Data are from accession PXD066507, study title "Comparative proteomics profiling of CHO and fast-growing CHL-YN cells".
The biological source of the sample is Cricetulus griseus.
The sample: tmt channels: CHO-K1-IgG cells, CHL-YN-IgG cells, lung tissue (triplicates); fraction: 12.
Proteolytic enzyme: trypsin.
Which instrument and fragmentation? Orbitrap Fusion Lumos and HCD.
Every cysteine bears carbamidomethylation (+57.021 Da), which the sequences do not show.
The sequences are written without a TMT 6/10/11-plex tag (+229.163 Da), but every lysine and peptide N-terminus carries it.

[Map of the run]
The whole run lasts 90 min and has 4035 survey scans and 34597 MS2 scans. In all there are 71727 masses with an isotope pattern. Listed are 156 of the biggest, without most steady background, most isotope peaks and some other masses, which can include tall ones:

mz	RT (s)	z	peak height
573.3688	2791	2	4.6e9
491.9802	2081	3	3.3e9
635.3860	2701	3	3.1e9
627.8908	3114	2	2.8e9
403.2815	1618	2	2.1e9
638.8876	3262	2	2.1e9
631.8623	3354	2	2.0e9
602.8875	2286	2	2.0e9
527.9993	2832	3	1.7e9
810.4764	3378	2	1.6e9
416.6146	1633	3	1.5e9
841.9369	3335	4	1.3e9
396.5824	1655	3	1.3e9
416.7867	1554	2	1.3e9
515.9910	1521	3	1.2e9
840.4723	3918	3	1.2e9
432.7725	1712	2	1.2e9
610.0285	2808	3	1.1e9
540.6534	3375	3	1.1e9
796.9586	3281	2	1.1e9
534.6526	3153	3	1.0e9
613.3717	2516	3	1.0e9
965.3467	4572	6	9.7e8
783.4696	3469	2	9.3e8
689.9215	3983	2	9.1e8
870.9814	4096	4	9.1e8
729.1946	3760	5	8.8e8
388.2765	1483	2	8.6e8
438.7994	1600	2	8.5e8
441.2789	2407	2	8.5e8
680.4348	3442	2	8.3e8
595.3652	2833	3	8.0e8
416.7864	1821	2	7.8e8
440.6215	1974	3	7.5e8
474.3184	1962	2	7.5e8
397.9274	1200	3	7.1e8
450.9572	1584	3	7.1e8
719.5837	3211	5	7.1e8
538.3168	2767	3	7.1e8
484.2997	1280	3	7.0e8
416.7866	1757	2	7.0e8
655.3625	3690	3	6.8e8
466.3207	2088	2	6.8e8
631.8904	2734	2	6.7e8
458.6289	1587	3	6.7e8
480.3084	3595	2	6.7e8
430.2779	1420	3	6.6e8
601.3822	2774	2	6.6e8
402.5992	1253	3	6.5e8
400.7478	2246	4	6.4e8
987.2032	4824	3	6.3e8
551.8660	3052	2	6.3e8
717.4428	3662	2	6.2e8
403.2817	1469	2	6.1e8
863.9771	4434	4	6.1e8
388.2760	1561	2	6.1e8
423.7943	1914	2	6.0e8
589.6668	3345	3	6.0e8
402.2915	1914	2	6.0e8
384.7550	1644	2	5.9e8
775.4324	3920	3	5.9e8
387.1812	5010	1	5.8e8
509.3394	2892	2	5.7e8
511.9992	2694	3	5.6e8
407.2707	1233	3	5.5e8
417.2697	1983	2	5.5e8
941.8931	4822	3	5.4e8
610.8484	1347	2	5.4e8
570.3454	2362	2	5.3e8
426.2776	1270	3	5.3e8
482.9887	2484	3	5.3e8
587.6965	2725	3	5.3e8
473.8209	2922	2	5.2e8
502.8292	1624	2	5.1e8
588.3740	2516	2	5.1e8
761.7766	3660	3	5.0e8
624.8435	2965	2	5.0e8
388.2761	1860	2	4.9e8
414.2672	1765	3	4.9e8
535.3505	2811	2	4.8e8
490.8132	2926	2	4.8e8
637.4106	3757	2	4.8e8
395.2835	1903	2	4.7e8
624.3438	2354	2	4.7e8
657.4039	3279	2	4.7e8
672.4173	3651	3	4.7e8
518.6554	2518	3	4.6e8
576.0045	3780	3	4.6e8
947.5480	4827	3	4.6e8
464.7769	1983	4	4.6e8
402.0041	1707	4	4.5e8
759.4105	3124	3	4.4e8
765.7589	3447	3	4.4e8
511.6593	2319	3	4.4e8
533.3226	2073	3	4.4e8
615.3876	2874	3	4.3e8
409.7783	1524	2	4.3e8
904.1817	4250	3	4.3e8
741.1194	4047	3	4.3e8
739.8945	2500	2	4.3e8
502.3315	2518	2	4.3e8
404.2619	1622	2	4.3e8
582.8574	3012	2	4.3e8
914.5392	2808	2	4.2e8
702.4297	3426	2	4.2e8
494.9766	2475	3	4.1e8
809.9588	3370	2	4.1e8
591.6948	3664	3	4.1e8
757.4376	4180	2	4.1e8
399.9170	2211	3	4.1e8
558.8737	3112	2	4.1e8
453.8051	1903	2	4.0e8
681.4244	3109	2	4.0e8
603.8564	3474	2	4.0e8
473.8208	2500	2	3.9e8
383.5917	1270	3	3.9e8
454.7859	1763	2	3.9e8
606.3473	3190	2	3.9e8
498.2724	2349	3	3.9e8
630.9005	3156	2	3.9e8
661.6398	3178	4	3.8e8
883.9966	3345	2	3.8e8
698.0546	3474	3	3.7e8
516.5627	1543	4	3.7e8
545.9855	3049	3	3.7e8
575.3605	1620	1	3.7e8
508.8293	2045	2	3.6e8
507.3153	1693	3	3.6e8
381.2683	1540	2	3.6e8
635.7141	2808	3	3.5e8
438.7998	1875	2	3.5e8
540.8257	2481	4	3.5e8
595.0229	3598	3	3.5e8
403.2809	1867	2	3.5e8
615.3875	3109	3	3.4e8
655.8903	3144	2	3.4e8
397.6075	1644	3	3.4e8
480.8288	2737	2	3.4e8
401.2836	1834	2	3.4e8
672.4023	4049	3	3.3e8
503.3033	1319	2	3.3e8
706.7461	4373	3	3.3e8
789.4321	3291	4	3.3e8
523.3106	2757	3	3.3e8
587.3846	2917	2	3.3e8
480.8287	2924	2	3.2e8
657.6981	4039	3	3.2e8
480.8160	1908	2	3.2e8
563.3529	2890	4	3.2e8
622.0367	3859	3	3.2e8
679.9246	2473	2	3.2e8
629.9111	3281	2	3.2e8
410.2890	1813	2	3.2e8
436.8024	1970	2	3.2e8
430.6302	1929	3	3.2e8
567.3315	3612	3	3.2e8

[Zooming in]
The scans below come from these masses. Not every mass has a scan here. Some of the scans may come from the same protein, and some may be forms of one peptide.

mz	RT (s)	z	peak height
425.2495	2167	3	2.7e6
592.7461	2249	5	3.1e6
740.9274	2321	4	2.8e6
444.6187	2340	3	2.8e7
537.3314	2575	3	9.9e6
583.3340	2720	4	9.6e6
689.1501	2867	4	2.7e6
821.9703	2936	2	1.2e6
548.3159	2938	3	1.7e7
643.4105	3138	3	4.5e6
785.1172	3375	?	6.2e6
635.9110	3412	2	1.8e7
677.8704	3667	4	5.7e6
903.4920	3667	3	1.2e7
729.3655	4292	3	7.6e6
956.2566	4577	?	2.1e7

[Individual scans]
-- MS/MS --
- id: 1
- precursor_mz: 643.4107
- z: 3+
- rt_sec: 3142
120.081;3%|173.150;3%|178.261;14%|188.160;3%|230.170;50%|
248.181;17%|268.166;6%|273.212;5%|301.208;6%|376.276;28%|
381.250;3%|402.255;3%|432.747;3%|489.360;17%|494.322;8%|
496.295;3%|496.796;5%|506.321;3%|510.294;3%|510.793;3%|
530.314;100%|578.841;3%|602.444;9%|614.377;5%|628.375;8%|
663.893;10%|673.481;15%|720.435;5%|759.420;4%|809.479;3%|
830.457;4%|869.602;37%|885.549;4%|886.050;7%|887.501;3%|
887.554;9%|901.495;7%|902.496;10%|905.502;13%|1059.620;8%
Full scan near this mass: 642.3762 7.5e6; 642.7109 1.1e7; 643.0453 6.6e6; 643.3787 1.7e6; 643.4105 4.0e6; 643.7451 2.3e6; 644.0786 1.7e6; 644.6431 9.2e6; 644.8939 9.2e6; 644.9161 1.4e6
ID: ATQKGDPVAILK
Certainty: high, 99%
Protein: Ribosome-binding protein 1 (Rrbp1, A0A9J7G634)
Labelled peaks: {"whole tag": 230.170, "internal PVA": 268.166, "a1": 273.212, "b1": 301.208, "y1": 376.276, "internal PVAI": 381.250, "b2": 402.255, "y2": 489.360, "b3": 530.314, "b7++": 578.841, "y3": 602.444, "b8++": 628.375, "b9++": 663.893, "y4": 673.481, "b10++": 720.435, "y6": 869.602, "b6": 1059.620}

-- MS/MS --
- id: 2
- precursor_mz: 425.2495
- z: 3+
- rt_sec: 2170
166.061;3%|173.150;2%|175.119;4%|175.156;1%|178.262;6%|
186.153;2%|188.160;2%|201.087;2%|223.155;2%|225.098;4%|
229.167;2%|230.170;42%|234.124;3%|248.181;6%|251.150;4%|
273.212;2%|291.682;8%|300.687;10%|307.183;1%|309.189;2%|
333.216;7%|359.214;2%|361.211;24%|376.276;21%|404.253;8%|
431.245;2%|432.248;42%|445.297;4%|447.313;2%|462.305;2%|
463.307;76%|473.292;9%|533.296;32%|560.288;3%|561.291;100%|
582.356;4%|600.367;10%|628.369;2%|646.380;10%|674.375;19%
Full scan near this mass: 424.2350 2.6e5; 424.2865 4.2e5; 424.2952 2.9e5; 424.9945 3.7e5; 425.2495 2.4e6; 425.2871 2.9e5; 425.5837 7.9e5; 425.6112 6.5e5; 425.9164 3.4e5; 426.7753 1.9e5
ID: MAELHSK
Certainty: high, 99%
Protein: Ribosome-binding protein 1 (Rrbp1, A0A9J7G634)
Labelled peaks: {"internal AE": 201.087, "y2-H2O++": 223.155, "internal HS": 225.098, "whole tag": 230.170, "internal LH": 251.150, "y3-H2O++": 291.682, "y3++": 300.687, "a1": 333.216, "b1": 361.211, "y1": 376.276, "a2": 404.253, "b2": 432.248, "y2-H2O": 445.297, "y2": 463.307, "a3": 533.296, "b3": 561.291, "y3-H2O": 582.356, "y3": 600.367, "a4": 646.380, "b4": 674.375}

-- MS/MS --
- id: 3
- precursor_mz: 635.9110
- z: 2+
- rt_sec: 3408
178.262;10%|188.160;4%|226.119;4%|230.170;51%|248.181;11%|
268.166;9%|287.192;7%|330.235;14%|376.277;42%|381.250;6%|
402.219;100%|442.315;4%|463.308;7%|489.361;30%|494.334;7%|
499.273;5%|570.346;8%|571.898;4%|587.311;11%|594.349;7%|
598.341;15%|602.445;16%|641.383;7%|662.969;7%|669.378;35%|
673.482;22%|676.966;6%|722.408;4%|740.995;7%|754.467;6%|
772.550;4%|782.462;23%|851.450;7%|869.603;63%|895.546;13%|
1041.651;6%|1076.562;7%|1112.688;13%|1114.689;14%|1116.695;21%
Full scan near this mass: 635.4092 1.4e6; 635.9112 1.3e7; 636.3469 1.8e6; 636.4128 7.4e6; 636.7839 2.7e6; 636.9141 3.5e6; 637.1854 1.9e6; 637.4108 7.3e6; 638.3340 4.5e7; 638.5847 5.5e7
Compared with scan 1, the neutral mass is about 657.40 Da lighter. Shared peaks include scan 1's y1, y2, y3, y4 and y6. Shifted by that mass: that scan's b6 to 402.219 (b2 here).
ID: GDPVAILK
Certainty: high, 99%
Protein: Ribosome-binding protein 1 (Rrbp1, A0A9J7G634)
Labelled peaks: {"whole tag": 230.170, "internal PVA": 268.166, "b1": 287.192, "y1": 376.277, "internal PVAI": 381.250, "b2": 402.219, "y2": 489.361, "internal PVAIL": 494.334, "b3": 499.273, "a4": 570.346, "b4": 598.341, "y3": 602.445, "a5": 641.383, "b5": 669.378, "y4": 673.482, "a6": 754.467, "y5": 772.550, "b6": 782.462, "y6": 869.603, "b7": 895.546}

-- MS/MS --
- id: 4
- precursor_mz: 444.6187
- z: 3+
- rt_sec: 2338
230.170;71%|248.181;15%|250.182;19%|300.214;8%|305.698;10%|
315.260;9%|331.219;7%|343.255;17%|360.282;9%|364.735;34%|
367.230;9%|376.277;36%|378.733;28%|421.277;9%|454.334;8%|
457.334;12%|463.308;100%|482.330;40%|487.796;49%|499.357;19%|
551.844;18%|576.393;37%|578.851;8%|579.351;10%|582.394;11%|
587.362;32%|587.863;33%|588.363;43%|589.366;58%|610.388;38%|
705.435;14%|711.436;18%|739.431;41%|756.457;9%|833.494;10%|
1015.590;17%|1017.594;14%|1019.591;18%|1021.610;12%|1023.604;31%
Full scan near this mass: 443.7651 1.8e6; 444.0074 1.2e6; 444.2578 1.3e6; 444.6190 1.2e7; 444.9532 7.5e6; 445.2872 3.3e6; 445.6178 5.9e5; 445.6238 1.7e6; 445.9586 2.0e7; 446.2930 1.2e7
ID: LRQELSK
Certainty: medium, 80%
Not ruled out: IRQELSK [very low, 15%]
Protein: Ribosome-binding protein 1 (Rrbp1, A0A9J7G634)
Labelled peaks (best match): {"whole tag": 230.170, "b2++": 250.182, "b3-NH3++": 305.698, "a1": 315.260, "b1": 343.255, "y1": 376.277, "b4++": 378.733, "y2": 463.308, "b2-NH3": 482.330, "b2": 499.357, "y3": 576.393, "b3-NH3": 610.388, "y4": 705.435, "b4-NH3": 739.431, "b4": 756.457, "y5": 833.494}

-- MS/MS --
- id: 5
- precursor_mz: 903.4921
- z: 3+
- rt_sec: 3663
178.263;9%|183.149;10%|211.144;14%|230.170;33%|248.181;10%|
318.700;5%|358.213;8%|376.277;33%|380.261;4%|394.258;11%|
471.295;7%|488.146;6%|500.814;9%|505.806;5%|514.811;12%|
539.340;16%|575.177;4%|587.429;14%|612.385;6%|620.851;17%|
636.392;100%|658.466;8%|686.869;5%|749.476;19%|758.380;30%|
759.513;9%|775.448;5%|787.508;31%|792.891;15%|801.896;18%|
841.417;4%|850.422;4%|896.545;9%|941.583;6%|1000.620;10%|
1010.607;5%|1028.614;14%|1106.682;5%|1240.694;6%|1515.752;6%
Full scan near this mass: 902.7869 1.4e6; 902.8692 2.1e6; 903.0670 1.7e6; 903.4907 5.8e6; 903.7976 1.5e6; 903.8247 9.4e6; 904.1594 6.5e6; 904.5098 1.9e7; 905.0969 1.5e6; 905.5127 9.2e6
ID: KAEPGSPDCDSPLFLPYK
Certainty: high, 99%
Protein: Ribosome-binding protein 1 (Rrbp1, A0A9J7G634)
Labelled peaks: {"internal PL-CO": 183.149, "internal PL": 211.144, "whole tag": 230.170, "y3++": 318.700, "internal PLF": 358.213, "y1": 376.277, "b3++": 394.258, "b5++": 471.295, "internal PDCD": 488.146, "b6-H2O++": 505.806, "b6++": 514.811, "y2": 539.340, "internal PDCDS": 575.177, "b1": 587.429, "b8++": 620.851, "y3": 636.392, "b2": 658.466, "y4": 749.476, "b10++": 758.380, "a3": 759.513, "b3": 787.508, "b11-H2O++": 792.891, "b11++": 801.896, "b12-H2O++": 841.417, "b12++": 850.422, "y5": 896.545, "b5": 941.583, "a6": 1000.620, "b6-H2O": 1010.607, "b6": 1028.614, "y7": 1106.682, "b8": 1240.694, "b10": 1515.752}

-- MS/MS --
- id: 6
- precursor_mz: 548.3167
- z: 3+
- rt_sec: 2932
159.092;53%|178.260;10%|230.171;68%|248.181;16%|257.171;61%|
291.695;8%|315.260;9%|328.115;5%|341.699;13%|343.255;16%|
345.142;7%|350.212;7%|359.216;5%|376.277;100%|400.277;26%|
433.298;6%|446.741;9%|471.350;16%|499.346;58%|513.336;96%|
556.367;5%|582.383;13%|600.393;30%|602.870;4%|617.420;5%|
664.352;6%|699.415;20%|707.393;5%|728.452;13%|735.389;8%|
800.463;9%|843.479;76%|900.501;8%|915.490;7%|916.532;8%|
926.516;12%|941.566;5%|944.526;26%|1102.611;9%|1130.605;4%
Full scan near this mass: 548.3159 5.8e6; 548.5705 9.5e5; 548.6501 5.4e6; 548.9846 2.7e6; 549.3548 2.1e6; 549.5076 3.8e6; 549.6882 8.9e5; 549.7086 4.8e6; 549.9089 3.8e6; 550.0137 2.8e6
ID: IGVTQDTWHK
Certainty: high, 99%
Protein: Ribosome-binding protein 1 (Rrbp1, A0A9J7G634)
Labelled peaks: {"W immonium": 159.092, "whole tag": 230.171, "y2++": 257.171, "a1": 315.260, "y3-NH3++": 341.699, "b1": 343.255, "internal TQD": 345.142, "y3++": 350.212, "y1": 376.277, "b2": 400.277, "a3": 471.350, "b3": 499.346, "y2": 513.336, "b4-H2O": 582.383, "b4": 600.393, "y3": 699.415, "b5": 728.452, "y4": 800.463, "b6": 843.479, "y5": 915.490, "a7": 916.532, "b7-H2O": 926.516, "b7": 944.526, "a8": 1102.611, "b8": 1130.605}

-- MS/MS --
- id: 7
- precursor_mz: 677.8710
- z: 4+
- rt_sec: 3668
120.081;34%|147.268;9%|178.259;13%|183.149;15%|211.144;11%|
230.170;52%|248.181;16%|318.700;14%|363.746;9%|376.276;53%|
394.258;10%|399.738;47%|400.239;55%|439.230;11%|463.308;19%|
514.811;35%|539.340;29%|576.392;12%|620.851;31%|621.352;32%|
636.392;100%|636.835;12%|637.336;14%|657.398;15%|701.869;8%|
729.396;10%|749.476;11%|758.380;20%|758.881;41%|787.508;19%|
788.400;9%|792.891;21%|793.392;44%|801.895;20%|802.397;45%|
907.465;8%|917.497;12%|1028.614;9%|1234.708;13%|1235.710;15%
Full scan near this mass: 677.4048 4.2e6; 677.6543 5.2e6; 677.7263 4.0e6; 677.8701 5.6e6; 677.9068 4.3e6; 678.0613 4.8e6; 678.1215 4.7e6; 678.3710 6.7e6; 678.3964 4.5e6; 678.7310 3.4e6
Same neutral mass as scan 5, at another charge and at about the same time. Shared peaks include that scan's b8++, b10++, b11++, y1, y2, y3, y3++ and y4.
ID: KAEPGSPDCDSPLFLPYK
Certainty: high, 99%
Protein: Ribosome-binding protein 1 (Rrbp1, A0A9J7G634)
Labelled peaks: {"F immonium": 120.081, "internal PL-CO": 183.149, "internal PL": 211.144, "whole tag": 230.170, "y3++": 318.700, "y1": 376.276, "b3++": 394.258, "b6++": 514.811, "y2": 539.340, "b8++": 620.851, "b8++ M+1": 621.352, "y3": 636.392, "y4": 749.476, "b10++": 758.380, "b3": 787.508, "b11-H2O++": 792.891, "b11++": 801.895, "b6": 1028.614}

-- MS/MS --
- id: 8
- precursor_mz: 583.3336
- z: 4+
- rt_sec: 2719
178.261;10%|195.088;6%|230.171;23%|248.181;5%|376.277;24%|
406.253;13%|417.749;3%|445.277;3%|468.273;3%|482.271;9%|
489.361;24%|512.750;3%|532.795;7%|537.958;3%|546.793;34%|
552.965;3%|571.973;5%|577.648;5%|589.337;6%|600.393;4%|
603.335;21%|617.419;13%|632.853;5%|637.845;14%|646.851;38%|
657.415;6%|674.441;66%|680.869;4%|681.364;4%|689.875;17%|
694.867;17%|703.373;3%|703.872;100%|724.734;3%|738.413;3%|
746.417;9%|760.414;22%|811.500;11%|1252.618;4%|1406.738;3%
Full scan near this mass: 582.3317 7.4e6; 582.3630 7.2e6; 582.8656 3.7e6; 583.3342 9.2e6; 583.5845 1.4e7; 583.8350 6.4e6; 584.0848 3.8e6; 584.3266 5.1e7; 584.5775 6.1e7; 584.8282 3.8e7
ID: SKCEELSNLHGQLK
Certainty: high, 99%
Protein: Ribosome-binding protein 1 (Rrbp1, A0A9J7G634)
Labelled peaks: {"internal HG": 195.088, "whole tag": 230.171, "y1": 376.277, "y5++": 406.253, "b3++": 417.749, "b4++": 482.271, "y2": 489.361, "b5++": 546.793, "b10+++": 552.965, "b11+++": 571.973, "y3-NH3": 600.393, "b6++": 603.335, "y3": 617.419, "b7-H2O++": 637.845, "b7++": 646.851, "y4-NH3": 657.415, "y4": 674.441, "b8-H2O++": 694.867, "b8++": 703.872, "b9++": 760.414, "y5": 811.500, "b8": 1406.738}

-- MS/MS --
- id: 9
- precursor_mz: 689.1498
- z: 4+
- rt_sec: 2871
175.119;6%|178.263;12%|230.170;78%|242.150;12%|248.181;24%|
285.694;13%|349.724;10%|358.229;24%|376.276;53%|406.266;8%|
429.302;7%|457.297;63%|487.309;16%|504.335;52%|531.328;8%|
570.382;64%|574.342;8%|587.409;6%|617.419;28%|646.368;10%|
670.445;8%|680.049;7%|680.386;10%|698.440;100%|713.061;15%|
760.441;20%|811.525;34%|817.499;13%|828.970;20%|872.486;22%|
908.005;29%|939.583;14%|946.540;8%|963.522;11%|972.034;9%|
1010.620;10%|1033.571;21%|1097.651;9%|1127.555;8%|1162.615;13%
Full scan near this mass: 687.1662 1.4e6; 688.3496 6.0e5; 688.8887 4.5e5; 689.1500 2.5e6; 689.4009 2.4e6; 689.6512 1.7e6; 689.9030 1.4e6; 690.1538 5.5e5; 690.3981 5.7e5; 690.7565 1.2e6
ID: QVLQLQASHKESEEALQK
Certainty: high, 99%
Protein: Ribosome-binding protein 1 (Rrbp1, A0A9J7G634)
Labelled peaks: {"whole tag": 230.170, "internal LQ": 242.150, "b1": 358.229, "y1": 376.276, "a2": 429.302, "b2": 457.297, "y2-NH3": 487.309, "y2": 504.335, "b10+++": 531.328, "b3": 570.382, "b11+++": 574.342, "y3": 617.419, "b13+++": 646.368, "y4-H2O": 670.445, "b4": 698.440, "b15+++": 713.061, "y9++": 760.441, "b5": 811.525, "y5": 817.499, "y10++": 828.970, "y11++": 872.486, "y12++": 908.005, "b6": 939.583, "y6": 946.540, "y13-NH3++": 963.522, "y13++": 972.034, "b7": 1010.620, "y7": 1033.571, "b8": 1097.651, "y8": 1162.615}

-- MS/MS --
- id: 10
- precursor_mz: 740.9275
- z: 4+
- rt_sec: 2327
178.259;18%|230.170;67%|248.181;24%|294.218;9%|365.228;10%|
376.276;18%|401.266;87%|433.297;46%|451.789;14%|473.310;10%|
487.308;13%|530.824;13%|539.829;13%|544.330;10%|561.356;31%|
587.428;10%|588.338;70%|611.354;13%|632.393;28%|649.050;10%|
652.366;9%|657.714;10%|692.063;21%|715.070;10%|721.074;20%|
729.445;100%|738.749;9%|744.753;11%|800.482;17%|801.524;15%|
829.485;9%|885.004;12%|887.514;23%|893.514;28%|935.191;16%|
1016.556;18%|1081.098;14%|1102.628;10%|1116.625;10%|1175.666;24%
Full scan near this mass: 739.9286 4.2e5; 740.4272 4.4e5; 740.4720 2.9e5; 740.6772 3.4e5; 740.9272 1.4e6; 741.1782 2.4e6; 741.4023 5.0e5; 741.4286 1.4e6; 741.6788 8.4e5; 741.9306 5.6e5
ID: KVDTASN(deam)QGNKLESAPAQGK
Certainty: high, 99%
Protein: Ribosome-binding protein 1 (Rrbp1, A0A9J7G634)
Labelled peaks: {"whole tag": 230.170, "b1++": 294.218, "y5++": 365.228, "y1": 376.276, "b3++": 401.266, "y2": 433.297, "b4++": 451.789, "b5++": 487.308, "b6++": 530.824, "y3-NH3": 544.330, "y3": 561.356, "b1": 587.428, "b7++": 588.338, "b11+++": 611.354, "y4": 632.393, "b12+++": 649.050, "b8++": 652.366, "b13+++": 692.063, "b14+++": 721.074, "y5": 729.445, "b15+++": 744.753, "y6": 800.482, "b3": 801.524, "y12++": 829.485, "y13-NH3++": 885.004, "y7": 887.514, "y13++": 893.514, "y8": 1016.556, "b14++": 1081.098, "b15++": 1116.625, "b7": 1175.666}

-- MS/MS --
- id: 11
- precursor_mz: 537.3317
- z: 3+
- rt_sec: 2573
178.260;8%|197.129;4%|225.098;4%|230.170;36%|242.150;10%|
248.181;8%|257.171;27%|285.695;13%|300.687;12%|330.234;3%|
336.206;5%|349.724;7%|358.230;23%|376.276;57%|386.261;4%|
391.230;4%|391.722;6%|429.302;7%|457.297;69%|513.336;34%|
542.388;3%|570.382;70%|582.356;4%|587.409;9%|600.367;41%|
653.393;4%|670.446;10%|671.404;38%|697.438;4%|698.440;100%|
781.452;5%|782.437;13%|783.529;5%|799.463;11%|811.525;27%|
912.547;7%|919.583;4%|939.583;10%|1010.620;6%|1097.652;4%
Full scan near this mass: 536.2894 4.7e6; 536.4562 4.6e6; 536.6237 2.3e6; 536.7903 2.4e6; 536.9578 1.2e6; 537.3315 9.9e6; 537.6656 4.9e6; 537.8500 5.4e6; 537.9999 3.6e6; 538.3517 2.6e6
Relative to scan 9, the neutral mass is about 1143.60 Da lighter. Recurring here: that scan's b2, b3, b4, b5, b6, b7, b8 and y1. Moved by the same mass, divided by the ion's charge: scan 9's y10++ to 257.171 (y2++ here), y11++ to 300.687 (y3++ here), y12++ to 336.206 (y4++ here).
ID: QVLQLQASHK
Certainty: high, 99%
Protein: Ribosome-binding protein 1 (Rrbp1, A0A9J7G634)
Labelled peaks: {"internal SH": 225.098, "whole tag": 230.170, "internal LQ": 242.150, "y2++": 257.171, "y3++": 300.687, "a1": 330.234, "y4++": 336.206, "b1": 358.230, "y1": 376.276, "y5-H2O++": 391.230, "y5-NH3++": 391.722, "a2": 429.302, "b2": 457.297, "y2": 513.336, "a3": 542.388, "b3": 570.382, "y3-H2O": 582.356, "y3": 600.367, "y4-H2O": 653.393, "a4": 670.446, "y4": 671.404, "b4": 698.440, "y5-H2O": 781.452, "y5-NH3": 782.437, "a5": 783.529, "y5": 799.463, "b5": 811.525, "y6": 912.547, "b6": 939.583, "b7": 1010.620, "b8": 1097.652}

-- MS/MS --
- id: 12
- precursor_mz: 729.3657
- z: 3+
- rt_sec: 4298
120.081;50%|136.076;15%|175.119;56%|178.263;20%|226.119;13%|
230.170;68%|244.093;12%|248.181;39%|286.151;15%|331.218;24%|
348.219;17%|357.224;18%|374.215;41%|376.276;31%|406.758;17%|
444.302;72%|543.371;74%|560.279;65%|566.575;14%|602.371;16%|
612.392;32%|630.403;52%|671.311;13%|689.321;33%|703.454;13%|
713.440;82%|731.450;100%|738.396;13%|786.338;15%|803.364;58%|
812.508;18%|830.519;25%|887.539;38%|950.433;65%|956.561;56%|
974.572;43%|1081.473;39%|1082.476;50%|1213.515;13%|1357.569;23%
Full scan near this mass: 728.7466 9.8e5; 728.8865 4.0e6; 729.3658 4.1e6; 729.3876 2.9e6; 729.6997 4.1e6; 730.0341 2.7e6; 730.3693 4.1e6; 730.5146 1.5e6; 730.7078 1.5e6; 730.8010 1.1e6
ID: TLVSTVGSMMFNEGEAQR
Certainty: high, 99%
Protein: Ribosome-binding protein 1 (Rrbp1, A0A9J7G634)
Labelled peaks: {"F immonium": 120.081, "y1": 175.119, "whole tag": 230.170, "internal NE": 244.093, "y2-NH3": 286.151, "b1": 331.218, "y3": 374.215, "b2": 444.302, "b3": 543.371, "y5": 560.279, "b4-H2O": 612.392, "b4": 630.403, "y6-H2O": 671.311, "y6": 689.321, "a5": 703.454, "b5-H2O": 713.440, "b5": 731.450, "y7-NH3": 786.338, "y7": 803.364, "b6-H2O": 812.508, "b6": 830.519, "b7": 887.539, "y8": 950.433, "b8-H2O": 956.561, "b8": 974.572, "y9": 1081.473, "y9 M+1": 1082.476}

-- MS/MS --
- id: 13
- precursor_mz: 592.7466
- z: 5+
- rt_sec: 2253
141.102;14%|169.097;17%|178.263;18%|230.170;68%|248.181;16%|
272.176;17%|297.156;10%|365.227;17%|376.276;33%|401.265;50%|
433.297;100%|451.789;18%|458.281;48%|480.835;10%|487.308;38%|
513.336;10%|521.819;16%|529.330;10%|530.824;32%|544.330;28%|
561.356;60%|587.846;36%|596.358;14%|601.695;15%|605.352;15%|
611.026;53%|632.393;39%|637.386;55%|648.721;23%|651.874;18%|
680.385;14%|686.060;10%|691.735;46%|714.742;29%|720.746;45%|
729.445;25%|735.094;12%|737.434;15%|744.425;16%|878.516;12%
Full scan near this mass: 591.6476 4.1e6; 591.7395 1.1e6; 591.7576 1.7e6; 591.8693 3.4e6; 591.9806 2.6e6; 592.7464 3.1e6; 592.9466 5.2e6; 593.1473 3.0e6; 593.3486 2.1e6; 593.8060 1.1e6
Against scan 10, this peptide measures about 0.98 Da lighter. Shared peaks include scan 10's b5++, b6++, y1, y2, y3, y4, y5 and y5++. Shifted by that mass, divided by the ion's charge: that scan's b7++ to 587.846, b8++ to 651.874, b11+++ to 611.026, b12+++ to 648.721, b13+++ to 691.735.
ID: KVDTASNQGNKLESAPAQGK
Certainty: high, 99%
Protein: Ribosome-binding protein 1 (Rrbp1, A0A9J7G634)
Labelled peaks: {"internal AP-CO": 141.102, "internal AP": 169.097, "whole tag": 230.170, "internal PAQ": 297.156, "y5++": 365.227, "y1": 376.276, "b3++": 401.265, "y2": 433.297, "b4++": 451.789, "b5++": 487.308, "b6-H2O++": 521.819, "internal GNK": 529.330, "b6++": 530.824, "y3-NH3": 544.330, "y3": 561.356, "b7++": 587.846, "b11+++": 611.026, "y4": 632.393, "b12+++": 648.721, "b8++": 651.874, "b9++": 680.385, "b13+++": 691.735, "b14+++": 720.746, "y5": 729.445, "b15+++": 744.425}

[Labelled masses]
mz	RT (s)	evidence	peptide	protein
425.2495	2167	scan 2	MAELHSK	Rrbp1
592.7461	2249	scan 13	KVDTASNQGNKLESAPAQGK	Rrbp1
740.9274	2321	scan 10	KVDTASN(deam)QGNKLESAPAQGK	Rrbp1
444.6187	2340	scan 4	LRQELSK (I or L uncertain)	Rrbp1
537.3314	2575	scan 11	QVLQLQASHK	Rrbp1
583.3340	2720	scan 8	SKCEELSNLHGQLK	Rrbp1
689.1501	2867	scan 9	QVLQLQASHKESEEALQK	Rrbp1
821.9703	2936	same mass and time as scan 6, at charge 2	IGVTQDTWHK	Rrbp1
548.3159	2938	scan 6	IGVTQDTWHK	Rrbp1
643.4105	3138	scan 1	ATQKGDPVAILK	Rrbp1
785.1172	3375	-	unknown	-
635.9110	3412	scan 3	GDPVAILK	Rrbp1
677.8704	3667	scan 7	KAEPGSPDCDSPLFLPYK	Rrbp1
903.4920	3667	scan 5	KAEPGSPDCDSPLFLPYK	Rrbp1
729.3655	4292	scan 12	TLVSTVGSMMFNEGEAQR	Rrbp1
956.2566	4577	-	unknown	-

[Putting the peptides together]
- Scans 1, 2, 3, 4, 5, 6, 7, 8, 9, 10, 11, 12 and 13: 11 peptides of Ribosome-binding protein 1 (Rrbp1, A0A9J7G634). These scans cover residues 711-730, 756-791, 800-821, 949-955, 987-1004, 1037-1043 and 1053-1066 of its 1526 residues.